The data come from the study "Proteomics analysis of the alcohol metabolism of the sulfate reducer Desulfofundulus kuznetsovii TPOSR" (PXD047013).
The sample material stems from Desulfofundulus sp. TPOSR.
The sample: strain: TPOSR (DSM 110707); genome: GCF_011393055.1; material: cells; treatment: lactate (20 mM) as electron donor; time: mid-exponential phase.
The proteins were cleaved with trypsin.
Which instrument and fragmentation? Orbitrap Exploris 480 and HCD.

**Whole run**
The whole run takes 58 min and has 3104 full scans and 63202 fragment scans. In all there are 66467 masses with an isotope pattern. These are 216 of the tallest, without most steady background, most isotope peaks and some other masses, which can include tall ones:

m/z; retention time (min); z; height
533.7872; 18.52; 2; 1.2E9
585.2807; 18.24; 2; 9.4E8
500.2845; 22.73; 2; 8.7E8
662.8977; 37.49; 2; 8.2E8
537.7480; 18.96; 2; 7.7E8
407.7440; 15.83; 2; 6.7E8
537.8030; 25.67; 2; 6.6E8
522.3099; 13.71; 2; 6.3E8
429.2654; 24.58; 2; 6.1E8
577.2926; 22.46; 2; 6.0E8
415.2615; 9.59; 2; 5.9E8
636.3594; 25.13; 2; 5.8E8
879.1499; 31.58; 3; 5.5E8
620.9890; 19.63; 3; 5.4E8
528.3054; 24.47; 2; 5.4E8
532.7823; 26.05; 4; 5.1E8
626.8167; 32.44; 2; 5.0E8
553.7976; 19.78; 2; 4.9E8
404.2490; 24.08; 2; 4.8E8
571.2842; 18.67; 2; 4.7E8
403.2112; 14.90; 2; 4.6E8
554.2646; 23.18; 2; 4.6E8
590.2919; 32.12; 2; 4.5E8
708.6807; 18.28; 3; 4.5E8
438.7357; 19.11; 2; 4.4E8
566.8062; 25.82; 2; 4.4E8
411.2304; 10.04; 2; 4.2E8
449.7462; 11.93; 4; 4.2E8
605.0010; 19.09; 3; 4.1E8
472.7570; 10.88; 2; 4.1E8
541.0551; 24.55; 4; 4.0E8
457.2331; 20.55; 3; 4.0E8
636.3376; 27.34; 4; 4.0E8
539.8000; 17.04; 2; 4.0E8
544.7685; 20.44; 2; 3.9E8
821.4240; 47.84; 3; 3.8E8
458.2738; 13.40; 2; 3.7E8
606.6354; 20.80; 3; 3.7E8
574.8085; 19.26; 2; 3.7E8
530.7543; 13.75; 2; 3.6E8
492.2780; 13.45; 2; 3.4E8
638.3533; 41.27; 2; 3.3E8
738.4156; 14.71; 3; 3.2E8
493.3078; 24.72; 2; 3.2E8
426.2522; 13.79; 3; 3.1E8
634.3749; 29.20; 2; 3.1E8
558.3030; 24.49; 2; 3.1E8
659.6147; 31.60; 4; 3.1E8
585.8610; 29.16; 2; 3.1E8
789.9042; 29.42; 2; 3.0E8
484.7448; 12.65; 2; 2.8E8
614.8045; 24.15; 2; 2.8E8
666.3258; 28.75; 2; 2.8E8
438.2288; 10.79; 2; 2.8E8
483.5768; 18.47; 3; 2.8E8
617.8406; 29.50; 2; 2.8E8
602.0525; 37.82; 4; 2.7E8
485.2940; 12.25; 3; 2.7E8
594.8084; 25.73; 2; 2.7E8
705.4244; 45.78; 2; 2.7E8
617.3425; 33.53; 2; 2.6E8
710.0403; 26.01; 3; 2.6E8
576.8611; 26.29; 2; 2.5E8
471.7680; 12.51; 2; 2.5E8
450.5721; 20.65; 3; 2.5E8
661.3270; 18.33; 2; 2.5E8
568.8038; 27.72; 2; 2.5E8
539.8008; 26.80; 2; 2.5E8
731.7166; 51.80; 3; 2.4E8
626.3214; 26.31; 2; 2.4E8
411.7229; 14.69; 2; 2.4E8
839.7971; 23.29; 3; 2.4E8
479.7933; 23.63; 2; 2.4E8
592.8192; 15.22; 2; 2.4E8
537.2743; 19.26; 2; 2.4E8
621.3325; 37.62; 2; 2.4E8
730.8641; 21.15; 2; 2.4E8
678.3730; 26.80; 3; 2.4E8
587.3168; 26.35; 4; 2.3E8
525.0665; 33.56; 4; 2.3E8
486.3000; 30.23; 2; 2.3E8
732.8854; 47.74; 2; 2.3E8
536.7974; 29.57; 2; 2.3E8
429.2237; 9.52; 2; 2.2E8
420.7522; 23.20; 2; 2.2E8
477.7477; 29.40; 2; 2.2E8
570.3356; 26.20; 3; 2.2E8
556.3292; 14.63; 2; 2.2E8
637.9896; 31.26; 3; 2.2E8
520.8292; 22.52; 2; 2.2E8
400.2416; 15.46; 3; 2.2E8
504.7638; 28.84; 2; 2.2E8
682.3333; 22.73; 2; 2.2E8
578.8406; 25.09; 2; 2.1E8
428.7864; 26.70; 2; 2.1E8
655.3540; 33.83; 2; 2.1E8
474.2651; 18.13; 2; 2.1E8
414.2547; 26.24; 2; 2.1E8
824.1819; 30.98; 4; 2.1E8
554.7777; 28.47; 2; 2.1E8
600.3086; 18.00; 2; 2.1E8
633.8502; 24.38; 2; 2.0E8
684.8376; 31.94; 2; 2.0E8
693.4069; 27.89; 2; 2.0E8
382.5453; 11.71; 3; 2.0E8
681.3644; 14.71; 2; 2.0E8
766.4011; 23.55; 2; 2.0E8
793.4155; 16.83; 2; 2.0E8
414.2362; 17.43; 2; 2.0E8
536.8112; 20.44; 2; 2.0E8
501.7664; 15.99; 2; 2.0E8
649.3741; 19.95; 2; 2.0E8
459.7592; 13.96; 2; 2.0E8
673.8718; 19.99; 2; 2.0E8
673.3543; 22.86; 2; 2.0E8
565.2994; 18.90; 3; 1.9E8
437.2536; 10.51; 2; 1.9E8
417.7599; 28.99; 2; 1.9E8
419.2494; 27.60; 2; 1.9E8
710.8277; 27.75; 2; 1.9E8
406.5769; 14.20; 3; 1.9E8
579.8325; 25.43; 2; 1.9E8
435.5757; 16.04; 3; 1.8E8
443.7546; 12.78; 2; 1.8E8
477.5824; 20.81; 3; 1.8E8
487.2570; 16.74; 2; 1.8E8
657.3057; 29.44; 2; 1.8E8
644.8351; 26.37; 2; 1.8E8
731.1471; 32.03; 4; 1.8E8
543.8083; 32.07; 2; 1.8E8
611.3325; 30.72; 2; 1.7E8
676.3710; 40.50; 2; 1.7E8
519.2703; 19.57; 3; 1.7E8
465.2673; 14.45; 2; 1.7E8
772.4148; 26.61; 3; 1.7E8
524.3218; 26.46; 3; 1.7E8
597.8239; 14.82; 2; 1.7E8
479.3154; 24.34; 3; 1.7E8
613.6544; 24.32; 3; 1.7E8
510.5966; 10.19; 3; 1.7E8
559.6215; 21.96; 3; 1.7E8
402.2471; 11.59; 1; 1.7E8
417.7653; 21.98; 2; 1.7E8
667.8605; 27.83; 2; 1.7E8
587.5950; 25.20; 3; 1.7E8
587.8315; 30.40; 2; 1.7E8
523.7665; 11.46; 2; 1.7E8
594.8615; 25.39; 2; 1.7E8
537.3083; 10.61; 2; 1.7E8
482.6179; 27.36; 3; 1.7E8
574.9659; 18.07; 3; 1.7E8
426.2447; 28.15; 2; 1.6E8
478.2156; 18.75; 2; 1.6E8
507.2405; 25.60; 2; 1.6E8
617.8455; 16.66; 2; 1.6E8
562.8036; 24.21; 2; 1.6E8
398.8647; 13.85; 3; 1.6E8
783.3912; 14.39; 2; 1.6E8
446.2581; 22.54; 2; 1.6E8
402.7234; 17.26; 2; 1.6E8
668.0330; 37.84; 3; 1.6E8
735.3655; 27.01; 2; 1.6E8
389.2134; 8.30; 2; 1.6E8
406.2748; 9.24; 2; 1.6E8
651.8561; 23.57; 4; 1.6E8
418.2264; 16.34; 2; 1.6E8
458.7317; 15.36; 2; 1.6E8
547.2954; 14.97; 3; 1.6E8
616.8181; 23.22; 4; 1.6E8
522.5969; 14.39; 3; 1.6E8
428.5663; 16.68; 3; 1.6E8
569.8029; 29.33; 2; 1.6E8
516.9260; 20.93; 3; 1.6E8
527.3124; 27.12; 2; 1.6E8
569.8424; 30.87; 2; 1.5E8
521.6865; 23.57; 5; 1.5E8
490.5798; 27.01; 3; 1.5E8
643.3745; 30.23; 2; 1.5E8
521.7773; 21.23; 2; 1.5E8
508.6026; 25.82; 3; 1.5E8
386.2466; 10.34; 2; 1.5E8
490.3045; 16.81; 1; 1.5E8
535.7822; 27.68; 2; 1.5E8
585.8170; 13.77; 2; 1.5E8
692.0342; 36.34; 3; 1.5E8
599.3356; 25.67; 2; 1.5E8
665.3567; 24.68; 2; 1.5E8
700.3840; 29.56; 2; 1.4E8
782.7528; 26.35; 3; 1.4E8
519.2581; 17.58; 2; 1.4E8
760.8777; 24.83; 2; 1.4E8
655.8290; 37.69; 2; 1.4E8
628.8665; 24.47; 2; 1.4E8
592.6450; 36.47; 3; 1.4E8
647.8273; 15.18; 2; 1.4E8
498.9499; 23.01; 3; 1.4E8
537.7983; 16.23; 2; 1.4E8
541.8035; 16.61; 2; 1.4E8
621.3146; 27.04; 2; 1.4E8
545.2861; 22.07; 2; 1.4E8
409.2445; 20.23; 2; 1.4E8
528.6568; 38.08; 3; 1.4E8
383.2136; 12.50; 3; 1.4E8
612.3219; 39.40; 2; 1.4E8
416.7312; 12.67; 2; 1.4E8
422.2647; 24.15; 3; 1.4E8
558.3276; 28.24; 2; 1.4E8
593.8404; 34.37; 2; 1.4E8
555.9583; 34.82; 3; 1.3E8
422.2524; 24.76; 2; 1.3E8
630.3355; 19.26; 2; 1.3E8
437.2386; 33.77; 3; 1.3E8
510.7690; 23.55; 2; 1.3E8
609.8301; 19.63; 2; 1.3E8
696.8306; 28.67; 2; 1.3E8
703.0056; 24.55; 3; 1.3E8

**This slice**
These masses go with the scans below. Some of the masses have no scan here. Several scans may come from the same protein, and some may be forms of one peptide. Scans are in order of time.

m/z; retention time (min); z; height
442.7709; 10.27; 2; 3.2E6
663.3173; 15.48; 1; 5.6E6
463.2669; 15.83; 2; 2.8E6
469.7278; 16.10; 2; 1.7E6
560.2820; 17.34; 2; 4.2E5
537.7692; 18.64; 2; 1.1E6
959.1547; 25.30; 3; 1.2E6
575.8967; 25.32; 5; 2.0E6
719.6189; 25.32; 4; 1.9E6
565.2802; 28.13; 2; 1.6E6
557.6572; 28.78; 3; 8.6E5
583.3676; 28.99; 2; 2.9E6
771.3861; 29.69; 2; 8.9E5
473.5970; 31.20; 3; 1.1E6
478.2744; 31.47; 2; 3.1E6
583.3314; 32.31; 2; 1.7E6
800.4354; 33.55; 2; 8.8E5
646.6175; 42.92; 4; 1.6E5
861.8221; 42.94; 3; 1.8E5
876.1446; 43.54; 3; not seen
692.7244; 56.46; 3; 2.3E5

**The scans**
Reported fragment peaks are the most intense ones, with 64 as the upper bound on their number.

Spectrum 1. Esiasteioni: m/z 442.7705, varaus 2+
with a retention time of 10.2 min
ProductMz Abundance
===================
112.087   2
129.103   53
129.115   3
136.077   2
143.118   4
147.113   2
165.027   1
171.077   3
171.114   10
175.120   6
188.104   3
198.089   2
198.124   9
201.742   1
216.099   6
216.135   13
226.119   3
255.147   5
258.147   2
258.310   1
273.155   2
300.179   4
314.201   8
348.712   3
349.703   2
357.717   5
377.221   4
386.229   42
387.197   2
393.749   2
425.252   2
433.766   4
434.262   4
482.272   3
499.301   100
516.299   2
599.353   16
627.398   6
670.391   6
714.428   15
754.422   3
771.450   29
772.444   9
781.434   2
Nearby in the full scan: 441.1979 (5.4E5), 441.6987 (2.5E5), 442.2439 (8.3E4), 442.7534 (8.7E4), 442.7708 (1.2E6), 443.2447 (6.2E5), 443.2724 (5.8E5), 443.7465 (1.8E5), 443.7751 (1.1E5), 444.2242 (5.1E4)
Annotation:
- imm R-NH3, 112.09
- imm R, 129.12
- a2, 143.12
- b2, 171.11
- y1, 175.12
- internal SK-H2O, 198.12
- internal SK, 216.14
- internal GSK-H2O, 255.15
- b3, 258.15
- internal GSK, 273.16
- y5²⁺, 314.20
- y6-H2O²⁺, 348.71
- y6²⁺, 357.72
- y7-H2O²⁺, 377.22
- y7²⁺, 386.23
- prec-H2O²⁺, 433.77
- prec-NH3²⁺, 434.26
- y4-NH3, 482.27
- y4, 499.30
- y5, 627.40
- y6, 714.43
- y7-NH3, 754.42
- y7, 771.45
Top hit: LGSKPNLR - 99%
Source protein: DUF499 domain-containing protein (GFC01_12375, A0A6N7ISI3, Desulfofundulus thermobenzoicus)

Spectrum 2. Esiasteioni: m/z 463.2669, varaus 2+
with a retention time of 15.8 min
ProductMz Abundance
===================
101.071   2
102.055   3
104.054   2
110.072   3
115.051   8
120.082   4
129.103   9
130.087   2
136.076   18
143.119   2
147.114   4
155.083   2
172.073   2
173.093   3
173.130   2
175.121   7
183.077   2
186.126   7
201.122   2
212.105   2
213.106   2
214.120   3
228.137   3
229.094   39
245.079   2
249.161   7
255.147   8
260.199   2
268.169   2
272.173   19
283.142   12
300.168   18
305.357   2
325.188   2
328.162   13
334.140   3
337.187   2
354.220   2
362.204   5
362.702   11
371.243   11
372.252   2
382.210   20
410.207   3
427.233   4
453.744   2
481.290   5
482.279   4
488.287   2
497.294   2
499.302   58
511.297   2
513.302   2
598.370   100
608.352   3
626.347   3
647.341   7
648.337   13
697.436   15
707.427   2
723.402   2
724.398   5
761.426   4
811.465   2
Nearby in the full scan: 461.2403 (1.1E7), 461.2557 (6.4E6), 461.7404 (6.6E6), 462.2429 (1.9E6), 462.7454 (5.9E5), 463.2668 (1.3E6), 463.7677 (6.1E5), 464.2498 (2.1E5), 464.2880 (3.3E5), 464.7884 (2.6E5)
Annotation:
- imm Q, 101.07
- b2, 115.05
- internal GN, 172.07
- y1, 175.12
- internal NV-CO, 186.13
- internal NV, 214.12
- internal VQ, 228.14
- b3, 229.09
- y2-NH3, 255.15
- y2, 272.17
- a4, 300.17
- internal QVP, 325.19
- b4, 328.16
- y3-NH3, 354.22
- y3, 371.24
- b5-NH3, 410.21
- b5, 427.23
- y4-H2O, 481.29
- y4-NH3, 482.28
- y4, 499.30
- y5, 598.37
- y6, 697.44
Top hit: GGNVVQVPR - 99%
Source protein: DUF499 domain-containing protein (GFC01_12375, A0A6N7ISI3, Desulfofundulus thermobenzoicus)

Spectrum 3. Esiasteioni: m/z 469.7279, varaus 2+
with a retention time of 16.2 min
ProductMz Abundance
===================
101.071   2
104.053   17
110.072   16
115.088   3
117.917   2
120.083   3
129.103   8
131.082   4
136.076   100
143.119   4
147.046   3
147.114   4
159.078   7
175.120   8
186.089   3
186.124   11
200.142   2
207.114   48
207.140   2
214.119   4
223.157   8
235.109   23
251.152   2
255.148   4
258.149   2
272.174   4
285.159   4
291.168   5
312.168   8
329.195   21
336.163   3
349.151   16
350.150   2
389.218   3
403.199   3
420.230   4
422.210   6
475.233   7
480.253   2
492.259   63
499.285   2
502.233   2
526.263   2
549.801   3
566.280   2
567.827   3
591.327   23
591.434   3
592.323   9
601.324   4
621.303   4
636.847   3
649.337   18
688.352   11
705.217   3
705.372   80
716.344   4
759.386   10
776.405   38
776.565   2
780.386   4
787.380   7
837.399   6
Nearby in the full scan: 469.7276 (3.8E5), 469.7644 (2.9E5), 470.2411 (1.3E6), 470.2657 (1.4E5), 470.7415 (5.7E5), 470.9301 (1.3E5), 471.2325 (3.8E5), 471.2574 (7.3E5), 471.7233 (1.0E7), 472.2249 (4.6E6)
Annotation:
- imm M, 104.05
- y1-H2O, 129.10
- a2, 131.08
- y1, 147.11
- b2, 159.08
- y3, 291.17
- y4, 422.21
- y6, 592.32
- y7, 649.34
- y8, 780.39
- y9, 837.40
Top hit: TGMGAVMGSK - 90%
Source protein: Aldehyde:ferredoxin oxidoreductase (SAMN02745219_03245, A0A1M6LUT6, Desulfofundulus thermosubterraneus)

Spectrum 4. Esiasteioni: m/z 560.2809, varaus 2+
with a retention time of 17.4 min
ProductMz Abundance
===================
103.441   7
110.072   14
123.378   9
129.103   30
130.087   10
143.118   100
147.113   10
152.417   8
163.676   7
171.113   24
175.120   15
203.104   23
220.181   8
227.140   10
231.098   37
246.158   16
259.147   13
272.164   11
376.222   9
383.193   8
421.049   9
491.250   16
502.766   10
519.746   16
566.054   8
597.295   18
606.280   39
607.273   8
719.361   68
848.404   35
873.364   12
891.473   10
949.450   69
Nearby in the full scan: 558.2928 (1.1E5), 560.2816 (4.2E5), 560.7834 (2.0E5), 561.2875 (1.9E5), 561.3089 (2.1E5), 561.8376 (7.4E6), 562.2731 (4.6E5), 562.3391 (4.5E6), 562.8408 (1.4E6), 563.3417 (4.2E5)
Annotation:
- y1-H2O, 129.10
- y1-NH3, 130.09
- a2, 143.12
- y1, 147.11
- b2, 171.11
- internal TE-CO, 203.10
- internal TE, 231.10
- b3, 272.16
- y3, 376.22
- b4-H2O, 383.19
- y4, 491.25
- y5, 606.28
- y6, 719.36
- y7, 848.40
- y8, 949.45
Top hit: GITELDDQTK - 99%
Source protein: DUF499 domain-containing protein (GFC01_12375, A0A6N7ISI3, Desulfofundulus thermobenzoicus)

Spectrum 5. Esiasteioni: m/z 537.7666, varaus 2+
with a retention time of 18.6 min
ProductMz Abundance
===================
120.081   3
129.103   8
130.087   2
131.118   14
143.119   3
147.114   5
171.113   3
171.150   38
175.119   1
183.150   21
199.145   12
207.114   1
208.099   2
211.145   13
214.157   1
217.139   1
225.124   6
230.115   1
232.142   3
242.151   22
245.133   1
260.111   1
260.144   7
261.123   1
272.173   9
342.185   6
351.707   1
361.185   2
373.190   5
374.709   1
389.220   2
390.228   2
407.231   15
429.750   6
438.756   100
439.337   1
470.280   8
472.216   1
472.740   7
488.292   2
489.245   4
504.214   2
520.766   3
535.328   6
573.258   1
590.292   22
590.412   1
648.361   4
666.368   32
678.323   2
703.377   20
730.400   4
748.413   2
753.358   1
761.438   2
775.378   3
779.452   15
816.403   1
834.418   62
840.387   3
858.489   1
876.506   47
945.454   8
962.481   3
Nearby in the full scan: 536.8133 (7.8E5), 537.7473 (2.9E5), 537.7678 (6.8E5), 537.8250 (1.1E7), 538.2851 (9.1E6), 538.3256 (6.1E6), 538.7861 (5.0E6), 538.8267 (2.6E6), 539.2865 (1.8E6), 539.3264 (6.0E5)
Annotation:
- a2, 143.12
- b2, 171.11
- y1, 175.12
- y2, 272.17
- y6, 678.32
- y7, 775.38
Top hit: GLEPAGYDPR - 90%
Source protein: Aldehyde:ferredoxin oxidoreductase (SAMN02745219_03245, A0A1M6LUT6, Desulfofundulus thermosubterraneus)
Probably co-isolated: VVPIMKPYK, charge 2, m/z 537.82; its peaks: y1 147.11, b2 199.15, y3 407.23, y4 535.33, y5 666.37, y6 779.45, y7 876.51

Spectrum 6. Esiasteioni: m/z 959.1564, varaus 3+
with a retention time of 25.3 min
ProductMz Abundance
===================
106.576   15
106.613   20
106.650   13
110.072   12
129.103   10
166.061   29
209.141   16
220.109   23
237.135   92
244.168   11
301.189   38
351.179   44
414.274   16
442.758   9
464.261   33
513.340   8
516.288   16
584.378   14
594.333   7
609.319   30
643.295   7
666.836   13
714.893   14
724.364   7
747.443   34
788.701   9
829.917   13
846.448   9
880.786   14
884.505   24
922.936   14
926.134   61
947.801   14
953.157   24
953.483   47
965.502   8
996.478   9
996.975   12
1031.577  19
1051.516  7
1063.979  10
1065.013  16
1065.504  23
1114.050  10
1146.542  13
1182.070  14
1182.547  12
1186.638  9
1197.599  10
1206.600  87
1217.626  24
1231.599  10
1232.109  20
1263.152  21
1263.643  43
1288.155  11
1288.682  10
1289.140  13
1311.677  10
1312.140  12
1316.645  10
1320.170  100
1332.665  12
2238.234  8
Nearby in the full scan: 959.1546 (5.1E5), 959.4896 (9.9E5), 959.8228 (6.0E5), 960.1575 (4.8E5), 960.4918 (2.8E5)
Annotation:
- imm H, 110.07
- y1-H2O, 129.10
- a2, 209.14
- b2, 237.14
- y2, 244.17
- y3, 301.19
- b3, 351.18
- y4, 414.27
- y8²⁺, 442.76
- b4, 464.26
- y5, 513.34
- y9²⁺, 516.29
- y6, 584.38
- y11²⁺, 609.32
- y12²⁺, 666.84
- b12²⁺, 714.89
- y7, 747.44
- b14²⁺, 829.92
- b7, 846.45
- y8, 884.51
- b16²⁺, 922.94
- y24³⁺, 926.13
- prec-H2O³⁺, 953.16
- prec-NH3³⁺, 953.48
- b17²⁺, 996.48
- b17²⁺ isotope, 996.98
- y9, 1031.58
- b18²⁺, 1065.01
- b19²⁺, 1146.54
- b20²⁺, 1182.07
- b10, 1186.64
- y21-H2O²⁺, 1197.60
- y21²⁺, 1206.60
- y11, 1217.63
- b21²⁺, 1231.60
- b21²⁺ isotope, 1232.11
- y22²⁺, 1263.15
- y22²⁺ isotope, 1263.64
- b22²⁺, 1288.16
- b23²⁺, 1316.65
- y23²⁺, 1320.17
- y12, 1332.67
Top hit: VHNLPERPKDIEDDGEFHYAVLGPK - 99%
Source protein: DUF499 domain-containing protein (GFC01_12375, A0A6N7ISI3, Desulfofundulus thermobenzoicus)

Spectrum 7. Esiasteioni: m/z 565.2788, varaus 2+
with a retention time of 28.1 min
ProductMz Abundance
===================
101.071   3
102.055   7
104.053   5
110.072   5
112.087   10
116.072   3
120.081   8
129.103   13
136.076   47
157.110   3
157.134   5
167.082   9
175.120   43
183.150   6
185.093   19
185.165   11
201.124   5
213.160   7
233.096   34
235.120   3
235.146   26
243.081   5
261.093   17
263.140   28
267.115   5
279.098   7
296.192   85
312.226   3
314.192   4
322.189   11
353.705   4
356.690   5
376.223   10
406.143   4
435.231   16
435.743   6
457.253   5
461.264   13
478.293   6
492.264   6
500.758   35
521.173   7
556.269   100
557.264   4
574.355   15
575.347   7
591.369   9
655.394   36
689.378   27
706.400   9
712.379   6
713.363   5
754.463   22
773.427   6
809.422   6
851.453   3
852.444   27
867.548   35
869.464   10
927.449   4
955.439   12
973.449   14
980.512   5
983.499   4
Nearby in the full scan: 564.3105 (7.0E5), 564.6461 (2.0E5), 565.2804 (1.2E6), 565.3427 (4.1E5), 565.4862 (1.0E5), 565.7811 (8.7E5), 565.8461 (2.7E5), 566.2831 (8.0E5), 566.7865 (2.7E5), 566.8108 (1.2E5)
Annotation:
- a1, 102.06
- imm M, 104.05
- imm R-NH3, 112.09
- imm F, 120.08
- imm Y, 136.08
- y1-H2O, 157.11
- y1, 175.12
- a2, 233.10
- b2-H2O, 243.08
- b2, 261.09
- internal YD, 279.10
- y4²⁺, 296.19
- y2-NH3, 314.19
- y5²⁺, 353.71
- b3-H2O, 406.14
- y6²⁺, 435.23
- y3-NH3, 461.26
- y3, 478.29
- y7²⁺, 500.76
- b4-H2O, 521.17
- prec-H2O²⁺, 556.27
- y4-NH3, 574.36
- y4, 591.37
- y5-NH3, 689.38
- y5, 706.40
- y6-H2O, 851.45
- y6-NH3, 852.44
- y6, 869.46
- a7, 927.45
- b7, 955.44
Top hit: EMYDIFRR - 99%
Source protein: DUF499 domain-containing protein (GFC01_12375, A0A6N7ISI3, Desulfofundulus thermobenzoicus)

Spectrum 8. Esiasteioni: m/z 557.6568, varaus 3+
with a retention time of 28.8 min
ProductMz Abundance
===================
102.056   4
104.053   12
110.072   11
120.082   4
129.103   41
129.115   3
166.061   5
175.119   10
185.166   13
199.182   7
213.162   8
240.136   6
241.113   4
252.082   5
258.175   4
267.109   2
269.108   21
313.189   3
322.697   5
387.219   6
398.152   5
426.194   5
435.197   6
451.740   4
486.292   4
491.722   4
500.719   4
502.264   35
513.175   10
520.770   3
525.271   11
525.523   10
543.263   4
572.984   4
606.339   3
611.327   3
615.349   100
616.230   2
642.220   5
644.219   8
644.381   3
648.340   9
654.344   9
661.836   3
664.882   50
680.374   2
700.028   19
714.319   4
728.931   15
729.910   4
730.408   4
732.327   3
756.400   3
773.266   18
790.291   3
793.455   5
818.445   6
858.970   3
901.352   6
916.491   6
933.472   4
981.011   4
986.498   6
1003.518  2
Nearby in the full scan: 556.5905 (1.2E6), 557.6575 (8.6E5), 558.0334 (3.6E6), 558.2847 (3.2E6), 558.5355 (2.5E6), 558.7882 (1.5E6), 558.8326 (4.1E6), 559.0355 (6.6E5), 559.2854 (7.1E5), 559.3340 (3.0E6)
Annotation:
- imm E, 102.06
- imm F, 120.08
- y1-H2O, 129.10
- a2, 185.17
- b2, 213.16
- y12²⁺, 680.37
- y13²⁺, 729.91
- y13²⁺ isotope, 730.41
- y7, 818.45
- y8, 933.47
Top hit: VIVAINKDPEANIFK - 90%
Source protein: Electron transfer flavoprotein subunit alpha/FixB family protein (GFC01_17520, A0A6N7IWT0, Desulfofundulus thermobenzoicus)

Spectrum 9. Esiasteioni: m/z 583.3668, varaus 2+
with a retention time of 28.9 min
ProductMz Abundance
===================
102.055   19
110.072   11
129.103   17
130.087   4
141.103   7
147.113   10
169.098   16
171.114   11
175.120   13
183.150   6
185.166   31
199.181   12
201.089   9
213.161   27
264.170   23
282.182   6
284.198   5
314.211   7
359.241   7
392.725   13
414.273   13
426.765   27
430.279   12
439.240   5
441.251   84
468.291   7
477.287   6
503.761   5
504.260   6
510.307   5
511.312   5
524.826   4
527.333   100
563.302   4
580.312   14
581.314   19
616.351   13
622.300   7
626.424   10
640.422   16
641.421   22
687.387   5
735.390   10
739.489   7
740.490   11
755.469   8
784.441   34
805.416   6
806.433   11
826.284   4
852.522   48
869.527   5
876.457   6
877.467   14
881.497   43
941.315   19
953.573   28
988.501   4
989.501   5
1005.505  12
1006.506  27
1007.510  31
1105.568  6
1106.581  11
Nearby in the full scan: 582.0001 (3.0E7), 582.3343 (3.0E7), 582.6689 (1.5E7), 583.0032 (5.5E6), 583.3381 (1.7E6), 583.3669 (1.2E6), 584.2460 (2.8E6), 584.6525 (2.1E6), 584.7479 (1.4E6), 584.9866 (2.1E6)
Annotation:
- imm E, 102.06
- y1-H2O, 129.10
- y1-NH3, 130.09
- y1, 147.11
- a2, 185.17
- b2, 213.16
- b3, 314.21
- y4, 414.27
- y8²⁺, 426.77
- y9²⁺, 477.29
- y10-H2O²⁺, 524.83
- y6, 626.42
- y7, 755.47
- y8, 852.52
- y9, 953.57
Top hit: VLTPEVIGPIK - 99%
Source protein: Conserved hypothetical integral membrane protein (SAMN02745219_01008, A0A1M6DUS0, Desulfofundulus thermosubterraneus)
Probably co-isolated: ILDHTPGAAEVLPAIAR, charge 3, m/z 582.00; its peaks: y1 175.12, y3 359.24, y4 430.28, y5 527.33, b5 580.31, y6 640.42, y7 739.49, b9 876.46, b10 1005.51

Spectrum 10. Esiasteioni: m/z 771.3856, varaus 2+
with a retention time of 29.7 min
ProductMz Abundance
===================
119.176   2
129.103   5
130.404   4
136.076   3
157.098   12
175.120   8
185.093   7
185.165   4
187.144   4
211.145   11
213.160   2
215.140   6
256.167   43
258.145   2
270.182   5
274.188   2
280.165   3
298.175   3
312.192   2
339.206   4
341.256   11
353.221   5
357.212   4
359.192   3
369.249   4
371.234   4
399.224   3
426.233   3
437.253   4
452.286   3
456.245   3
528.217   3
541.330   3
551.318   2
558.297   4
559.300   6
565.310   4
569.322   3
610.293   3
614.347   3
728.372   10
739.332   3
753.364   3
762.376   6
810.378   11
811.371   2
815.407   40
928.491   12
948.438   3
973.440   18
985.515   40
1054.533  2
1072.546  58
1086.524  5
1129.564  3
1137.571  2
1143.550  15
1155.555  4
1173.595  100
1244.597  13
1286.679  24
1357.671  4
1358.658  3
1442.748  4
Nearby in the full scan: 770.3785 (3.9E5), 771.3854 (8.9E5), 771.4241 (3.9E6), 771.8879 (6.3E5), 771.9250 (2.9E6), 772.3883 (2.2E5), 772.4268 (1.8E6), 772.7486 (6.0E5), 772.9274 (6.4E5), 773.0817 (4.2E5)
Annotation:
- imm Y, 136.08
- a2, 157.10
- y1, 175.12
- b2, 185.09
- a3, 270.18
- b3-H2O, 280.17
- b3, 298.18
- internal PLT, 312.19
- b4, 399.22
- b5, 456.25
- b6-H2O, 551.32
- b6, 569.32
- y6, 610.29
- y7, 739.33
- prec-H2O²⁺, 762.38
- y8, 810.38
- y9, 973.44
- y10, 1086.52
- y11, 1143.55
- y12, 1244.60
- y13, 1357.67
Top hit: SPLTGLYAESYAGGR - 99%
Source protein: Aldehyde:ferredoxin oxidoreductase (SAMN02745219_03245, A0A1M6LUT6, Desulfofundulus thermosubterraneus)
Probably co-isolated: VGVITSGISYQYVR, charge 2, m/z 771.42; its peaks: b3 256.17, y2 274.19, b4 369.25, y3 437.25, y4 565.31, b7 614.35, y5 728.37, y6 815.41, y7 928.49, y8 985.52, y9 1072.55, y10 1173.60, y11 1286.68

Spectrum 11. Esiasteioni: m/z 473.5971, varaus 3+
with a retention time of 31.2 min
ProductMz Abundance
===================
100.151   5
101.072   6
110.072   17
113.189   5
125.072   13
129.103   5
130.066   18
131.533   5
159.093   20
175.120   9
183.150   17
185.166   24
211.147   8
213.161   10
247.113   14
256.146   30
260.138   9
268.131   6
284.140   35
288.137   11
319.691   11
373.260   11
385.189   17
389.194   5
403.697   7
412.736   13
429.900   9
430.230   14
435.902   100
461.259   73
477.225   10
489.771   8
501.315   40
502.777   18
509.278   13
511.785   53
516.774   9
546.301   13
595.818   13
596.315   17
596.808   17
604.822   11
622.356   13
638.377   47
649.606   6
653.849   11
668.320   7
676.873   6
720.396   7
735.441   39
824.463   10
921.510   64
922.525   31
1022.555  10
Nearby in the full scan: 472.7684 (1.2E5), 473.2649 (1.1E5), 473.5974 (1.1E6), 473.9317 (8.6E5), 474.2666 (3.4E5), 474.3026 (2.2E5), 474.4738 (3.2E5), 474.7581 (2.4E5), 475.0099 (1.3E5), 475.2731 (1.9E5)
Annotation:
- imm Q, 101.07
- imm H, 110.07
- imm W, 159.09
- y1, 175.12
- a2, 183.15
- b2, 211.15
- internal PW-CO, 256.15
- internal WT-CO, 260.14
- internal PW, 284.14
- internal WT, 288.14
- y5²⁺, 319.69
- y3, 373.26
- internal PWT, 385.19
- y6²⁺, 412.74
- y10³⁺, 435.90
- y7²⁺, 461.26
- y4, 501.32
- y8-H2O²⁺, 502.78
- y8²⁺, 511.79
- y9-H2O²⁺, 595.82
- y9-NH3²⁺, 596.32
- y9²⁺, 604.82
- y5, 638.38
- internal PWTPW, 668.32
- y6, 824.46
- y7, 921.51
- y8, 1022.56
Top hit: LPWTPWHQVVR - 99%
Source protein: DUF499 domain-containing protein (GFC01_12375, A0A6N7ISI3, Desulfofundulus thermobenzoicus)

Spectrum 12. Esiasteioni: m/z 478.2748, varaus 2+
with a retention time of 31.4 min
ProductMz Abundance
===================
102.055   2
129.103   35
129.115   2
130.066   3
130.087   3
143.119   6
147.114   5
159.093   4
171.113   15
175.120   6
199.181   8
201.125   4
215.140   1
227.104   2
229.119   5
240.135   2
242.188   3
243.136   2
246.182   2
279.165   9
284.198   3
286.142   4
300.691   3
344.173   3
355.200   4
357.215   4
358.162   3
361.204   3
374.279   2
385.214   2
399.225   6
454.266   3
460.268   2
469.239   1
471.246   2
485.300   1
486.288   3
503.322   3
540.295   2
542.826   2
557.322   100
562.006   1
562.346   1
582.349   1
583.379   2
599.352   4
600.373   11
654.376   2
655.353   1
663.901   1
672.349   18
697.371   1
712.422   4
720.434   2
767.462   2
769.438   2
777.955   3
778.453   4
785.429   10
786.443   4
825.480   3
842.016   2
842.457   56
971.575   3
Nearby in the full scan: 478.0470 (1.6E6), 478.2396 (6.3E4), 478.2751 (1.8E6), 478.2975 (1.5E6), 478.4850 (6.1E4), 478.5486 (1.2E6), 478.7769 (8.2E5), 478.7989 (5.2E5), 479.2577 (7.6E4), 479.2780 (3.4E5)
Annotation:
- imm R, 129.12
- a2, 143.12
- imm W, 159.09
- b2, 171.11
- y1, 175.12
- internal LD-CO, 201.13
- internal LD, 229.12
- y4²⁺, 279.17
- b3, 284.20
- internal GLD, 286.14
- y2-NH3, 344.17
- y2, 361.20
- b4, 399.23
- y3, 460.27
- y4-NH3, 540.30
- y4, 557.32
- y5, 672.35
- y6, 785.43
- y7, 842.46
Top hit: IGLDPVWR - 99%
Source protein: DUF499 domain-containing protein (GFC01_12375, A0A6N7ISI3, Desulfofundulus thermobenzoicus)
Probably co-isolated: LLKDLELLKGWPEKVK, charge 4, m/z 478.05; its peaks: y1 147.11, y2 246.18, y3 374.28, y4 503.32, y5 600.37, b6 712.42, y8 971.58

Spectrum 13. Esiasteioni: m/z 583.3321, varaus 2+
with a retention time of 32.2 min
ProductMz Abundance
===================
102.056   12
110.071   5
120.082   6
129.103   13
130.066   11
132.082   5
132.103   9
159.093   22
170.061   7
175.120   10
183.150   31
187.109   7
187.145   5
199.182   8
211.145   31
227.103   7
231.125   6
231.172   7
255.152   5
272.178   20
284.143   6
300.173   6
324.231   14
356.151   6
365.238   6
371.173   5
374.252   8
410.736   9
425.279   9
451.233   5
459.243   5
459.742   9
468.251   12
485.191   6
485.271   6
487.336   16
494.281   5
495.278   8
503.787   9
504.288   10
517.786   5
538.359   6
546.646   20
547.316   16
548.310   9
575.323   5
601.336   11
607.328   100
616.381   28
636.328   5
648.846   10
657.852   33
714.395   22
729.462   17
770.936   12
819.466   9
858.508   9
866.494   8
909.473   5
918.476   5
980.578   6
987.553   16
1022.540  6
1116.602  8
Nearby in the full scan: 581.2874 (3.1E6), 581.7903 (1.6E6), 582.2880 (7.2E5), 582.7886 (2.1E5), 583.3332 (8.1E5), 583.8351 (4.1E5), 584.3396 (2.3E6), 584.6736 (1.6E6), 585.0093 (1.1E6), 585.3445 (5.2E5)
Annotation:
- imm H, 110.07
- y1, 132.10
- imm W, 159.09
- y2, 231.17
- a2, 272.18
- b2, 300.17
- b7-H2O²⁺, 459.24
- b7-NH3²⁺, 459.74
- b7²⁺, 468.25
- y4, 504.29
- b8²⁺, 517.79
- b4-H2O, 547.32
- y5, 601.34
- y7, 866.49
- b7-NH3, 918.48
Top hit: WLKHPWSVL - 98%
Source protein: DUF499 domain-containing protein (GFC01_12375, A0A6N7ISI3, Desulfofundulus thermobenzoicus)

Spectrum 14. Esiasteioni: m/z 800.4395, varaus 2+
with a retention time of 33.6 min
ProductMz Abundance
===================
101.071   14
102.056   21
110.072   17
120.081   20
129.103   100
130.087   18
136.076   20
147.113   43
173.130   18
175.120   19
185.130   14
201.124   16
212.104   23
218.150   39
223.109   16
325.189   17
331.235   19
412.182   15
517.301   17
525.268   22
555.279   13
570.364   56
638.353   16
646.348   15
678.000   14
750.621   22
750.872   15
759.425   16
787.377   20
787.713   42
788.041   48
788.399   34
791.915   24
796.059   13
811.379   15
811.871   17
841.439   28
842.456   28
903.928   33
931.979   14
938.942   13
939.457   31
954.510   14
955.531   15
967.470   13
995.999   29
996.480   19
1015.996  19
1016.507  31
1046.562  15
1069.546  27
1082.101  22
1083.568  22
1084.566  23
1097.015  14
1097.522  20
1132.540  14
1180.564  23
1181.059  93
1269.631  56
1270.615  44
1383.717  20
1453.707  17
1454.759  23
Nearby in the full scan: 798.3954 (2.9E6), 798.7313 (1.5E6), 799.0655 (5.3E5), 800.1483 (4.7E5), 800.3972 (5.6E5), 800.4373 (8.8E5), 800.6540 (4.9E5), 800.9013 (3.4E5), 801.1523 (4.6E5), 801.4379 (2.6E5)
Annotation:
- imm Q, 101.07
- imm E, 102.06
- y1-H2O, 129.10
- y1-NH3, 130.09
- y1, 147.11
- y2-NH3, 201.12
- y2, 218.15
- y3, 331.24
- y5, 517.30
- y6, 646.35
- y7, 759.43
- prec-NH3²⁺, 791.92
- b7, 841.44
- b8, 954.51
- b9, 1083.57
- b9 isotope, 1084.57
- b11, 1269.63
Top hit: RQEWAGILEGELAK - 90%
Source protein: DUF499 domain-containing protein (GFC01_12375, A0A6N7ISI3, Desulfofundulus thermobenzoicus)

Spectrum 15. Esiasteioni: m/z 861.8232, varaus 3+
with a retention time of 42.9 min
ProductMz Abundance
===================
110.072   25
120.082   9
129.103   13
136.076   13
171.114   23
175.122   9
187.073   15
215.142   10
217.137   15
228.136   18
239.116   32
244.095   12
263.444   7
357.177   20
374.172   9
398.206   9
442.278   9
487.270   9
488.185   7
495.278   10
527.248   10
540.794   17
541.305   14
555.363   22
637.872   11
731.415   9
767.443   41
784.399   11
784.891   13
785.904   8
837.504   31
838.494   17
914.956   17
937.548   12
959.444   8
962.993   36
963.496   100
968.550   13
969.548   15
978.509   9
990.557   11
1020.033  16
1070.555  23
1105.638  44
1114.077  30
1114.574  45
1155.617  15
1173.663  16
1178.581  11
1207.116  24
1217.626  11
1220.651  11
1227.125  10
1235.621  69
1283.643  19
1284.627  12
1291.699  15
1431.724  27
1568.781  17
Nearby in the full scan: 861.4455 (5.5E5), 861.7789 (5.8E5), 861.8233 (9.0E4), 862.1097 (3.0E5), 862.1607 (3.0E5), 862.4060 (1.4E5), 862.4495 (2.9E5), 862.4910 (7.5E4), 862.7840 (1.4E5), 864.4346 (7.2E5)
Annotation:
- imm H, 110.07
- imm Y, 136.08
- y1, 175.12
- b2, 239.12
- y4, 442.28
- b9²⁺, 540.79
- y5, 555.36
- b11-H2O²⁺, 637.87
- y7, 767.44
- y9, 937.55
- y11, 1105.64
- b22²⁺, 1155.62
- y12, 1220.65
- y13, 1291.70
Top hit: THTLITLYHLVADPAGLPDLPAVR - 90%
Source protein: DUF499 domain-containing protein (GFC01_12375, A0A6N7ISI3, Desulfofundulus thermobenzoicus)

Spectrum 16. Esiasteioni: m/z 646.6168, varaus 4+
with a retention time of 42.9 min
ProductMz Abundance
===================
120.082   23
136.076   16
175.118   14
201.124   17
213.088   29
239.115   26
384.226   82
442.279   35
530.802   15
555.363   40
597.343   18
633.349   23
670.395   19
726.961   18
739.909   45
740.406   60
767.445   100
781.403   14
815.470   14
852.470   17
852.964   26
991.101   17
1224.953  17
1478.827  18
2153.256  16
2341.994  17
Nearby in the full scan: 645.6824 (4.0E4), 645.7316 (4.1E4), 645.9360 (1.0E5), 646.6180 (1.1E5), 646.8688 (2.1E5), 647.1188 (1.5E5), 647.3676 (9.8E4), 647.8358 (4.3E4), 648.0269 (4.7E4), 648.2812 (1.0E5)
The same neutral mass as scan 15, in a different charge state and at about the same time. The peaks in common include that scan's b2, y1, y4, y5 and y7.
Annotation:
- imm Y, 136.08
- y1, 175.12
- internal DP, 213.09
- b2, 239.12
- y7²⁺, 384.23
- y4, 442.28
- y5, 555.36
- b10²⁺, 597.34
- y6, 670.40
- b13²⁺, 739.91
- b13²⁺ isotope, 740.41
- y7, 767.45
- b16²⁺, 852.47
- b16²⁺ isotope, 852.96
- b13, 1478.83
Top hit: THTLITLYHLVADPAGLPDLPAVR - 90%
Source protein: DUF499 domain-containing protein (GFC01_12375, A0A6N7ISI3, Desulfofundulus thermobenzoicus)

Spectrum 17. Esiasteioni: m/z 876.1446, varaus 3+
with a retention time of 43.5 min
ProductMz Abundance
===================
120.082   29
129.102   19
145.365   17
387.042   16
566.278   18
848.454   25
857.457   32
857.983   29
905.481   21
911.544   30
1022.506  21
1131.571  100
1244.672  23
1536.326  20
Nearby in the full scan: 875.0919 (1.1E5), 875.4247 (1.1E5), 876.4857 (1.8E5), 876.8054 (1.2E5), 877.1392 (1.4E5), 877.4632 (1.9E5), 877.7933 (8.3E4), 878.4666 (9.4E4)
Annotation:
- y9²⁺, 566.28
- y6, 848.45
- b8, 911.54
- y9, 1131.57
Top hit: VRIQETAISAEALLPEGPYNLWR - 60%
Source protein: DUF499 domain-containing protein (GFC01_12375, A0A6N7ISI3, Desulfofundulus thermobenzoicus), if the peptide is right

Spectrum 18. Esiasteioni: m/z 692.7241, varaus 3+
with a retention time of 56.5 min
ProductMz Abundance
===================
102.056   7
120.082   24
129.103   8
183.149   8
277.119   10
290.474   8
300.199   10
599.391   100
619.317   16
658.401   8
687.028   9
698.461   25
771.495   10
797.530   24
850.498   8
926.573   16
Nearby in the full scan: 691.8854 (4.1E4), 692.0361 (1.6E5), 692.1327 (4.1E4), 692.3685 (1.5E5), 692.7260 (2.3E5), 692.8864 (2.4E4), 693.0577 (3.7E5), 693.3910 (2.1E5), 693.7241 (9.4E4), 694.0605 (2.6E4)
Annotation:
- imm E, 102.06
- imm F, 120.08
- internal FE, 277.12
- y5²⁺, 300.20
- y5, 599.39
- b6, 619.32
- y6, 698.46
- y7, 797.53
- y8, 926.57
Top hit: VADYGIVGDLFEVVPLLTR - 90%
Source protein: Electron transfer flavoprotein subunit alpha/FixB family protein (GFC01_17520, A0A6N7IWT0, Desulfofundulus thermobenzoicus)

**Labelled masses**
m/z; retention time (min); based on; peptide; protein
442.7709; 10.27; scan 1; LGSKPNLR; DUF499 domain-containing protein (A0A6N7ISI3)
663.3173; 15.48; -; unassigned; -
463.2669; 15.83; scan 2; GGNVVQVPR; DUF499 domain-containing protein (A0A6N7ISI3)
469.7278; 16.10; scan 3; TGMGAVMGSK; Aldehyde:ferredoxin oxidoreductase (A0A1M6LUT6)
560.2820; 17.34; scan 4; GITELDDQTK; DUF499 domain-containing protein (A0A6N7ISI3)
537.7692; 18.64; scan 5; GLEPAGYDPR; Aldehyde:ferredoxin oxidoreductase (A0A1M6LUT6)
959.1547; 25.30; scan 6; VHNLPERPKDIEDDGEFHYAVLGPK; DUF499 domain-containing protein (A0A6N7ISI3)
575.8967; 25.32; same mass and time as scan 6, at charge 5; VHNLPERPKDIEDDGEFHYAVLGPK; DUF499 domain-containing protein (A0A6N7ISI3)
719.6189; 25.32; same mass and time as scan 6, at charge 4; VHNLPERPKDIEDDGEFHYAVLGPK; DUF499 domain-containing protein (A0A6N7ISI3)
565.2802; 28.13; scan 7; EMYDIFRR; DUF499 domain-containing protein (A0A6N7ISI3)
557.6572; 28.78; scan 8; VIVAINKDPEANIFK; Electron transfer flavoprotein subunit alpha/FixB family protein (A0A6N7IWT0)
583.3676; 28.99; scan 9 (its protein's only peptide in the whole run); VLTPEVIGPIK; Conserved hypothetical integral membrane protein (A0A1M6DUS0) (rests on one peptide)
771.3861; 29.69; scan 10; SPLTGLYAESYAGGR; Aldehyde:ferredoxin oxidoreductase (A0A1M6LUT6)
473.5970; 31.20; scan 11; LPWTPWHQVVR; DUF499 domain-containing protein (A0A6N7ISI3)
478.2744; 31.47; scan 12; IGLDPVWR; DUF499 domain-containing protein (A0A6N7ISI3)
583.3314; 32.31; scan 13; WLKHPWSVL; DUF499 domain-containing protein (A0A6N7ISI3)
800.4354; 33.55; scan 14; RQEWAGILEGELAK; DUF499 domain-containing protein (A0A6N7ISI3)
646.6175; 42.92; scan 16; THTLITLYHLVADPAGLPDLPAVR; DUF499 domain-containing protein (A0A6N7ISI3)
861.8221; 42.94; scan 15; THTLITLYHLVADPAGLPDLPAVR; DUF499 domain-containing protein (A0A6N7ISI3)
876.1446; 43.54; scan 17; VRIQETAISAEALLPEGPYNLWR (uncertain); DUF499 domain-containing protein (A0A6N7ISI3), if the peptide is right
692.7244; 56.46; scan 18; VADYGIVGDLFEVVPLLTR; Electron transfer flavoprotein subunit alpha/FixB family protein (A0A6N7IWT0)

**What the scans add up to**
- Scans 1, 2, 4, 6, 7, 11, 12, 13, 14, 15 and 16: 10 peptides of DUF499 domain-containing protein (GFC01_12375, A0A6N7ISI3, Desulfofundulus thermobenzoicus). These scans cover residues 4-14, 92-115, 155-163, 223-230, 274-281, 325-334, 428-441, 532-539, 579-603 and 869-877 of its 1104 residues. Scan 17 may belong here too.
- Scans 3, 5 and 10: 3 peptides of Aldehyde:ferredoxin oxidoreductase (SAMN02745219_03245, A0A1M6LUT6, Desulfofundulus thermosubterraneus). These scans cover residues 83-97, 187-196 and 417-426 of its 585 residues.
- Scans 8 and 18: 2 peptides of Electron transfer flavoprotein subunit alpha/FixB family protein (GFC01_17520, A0A6N7IWT0, Desulfofundulus thermobenzoicus). These scans cover residues 286-319 of its 326 residues.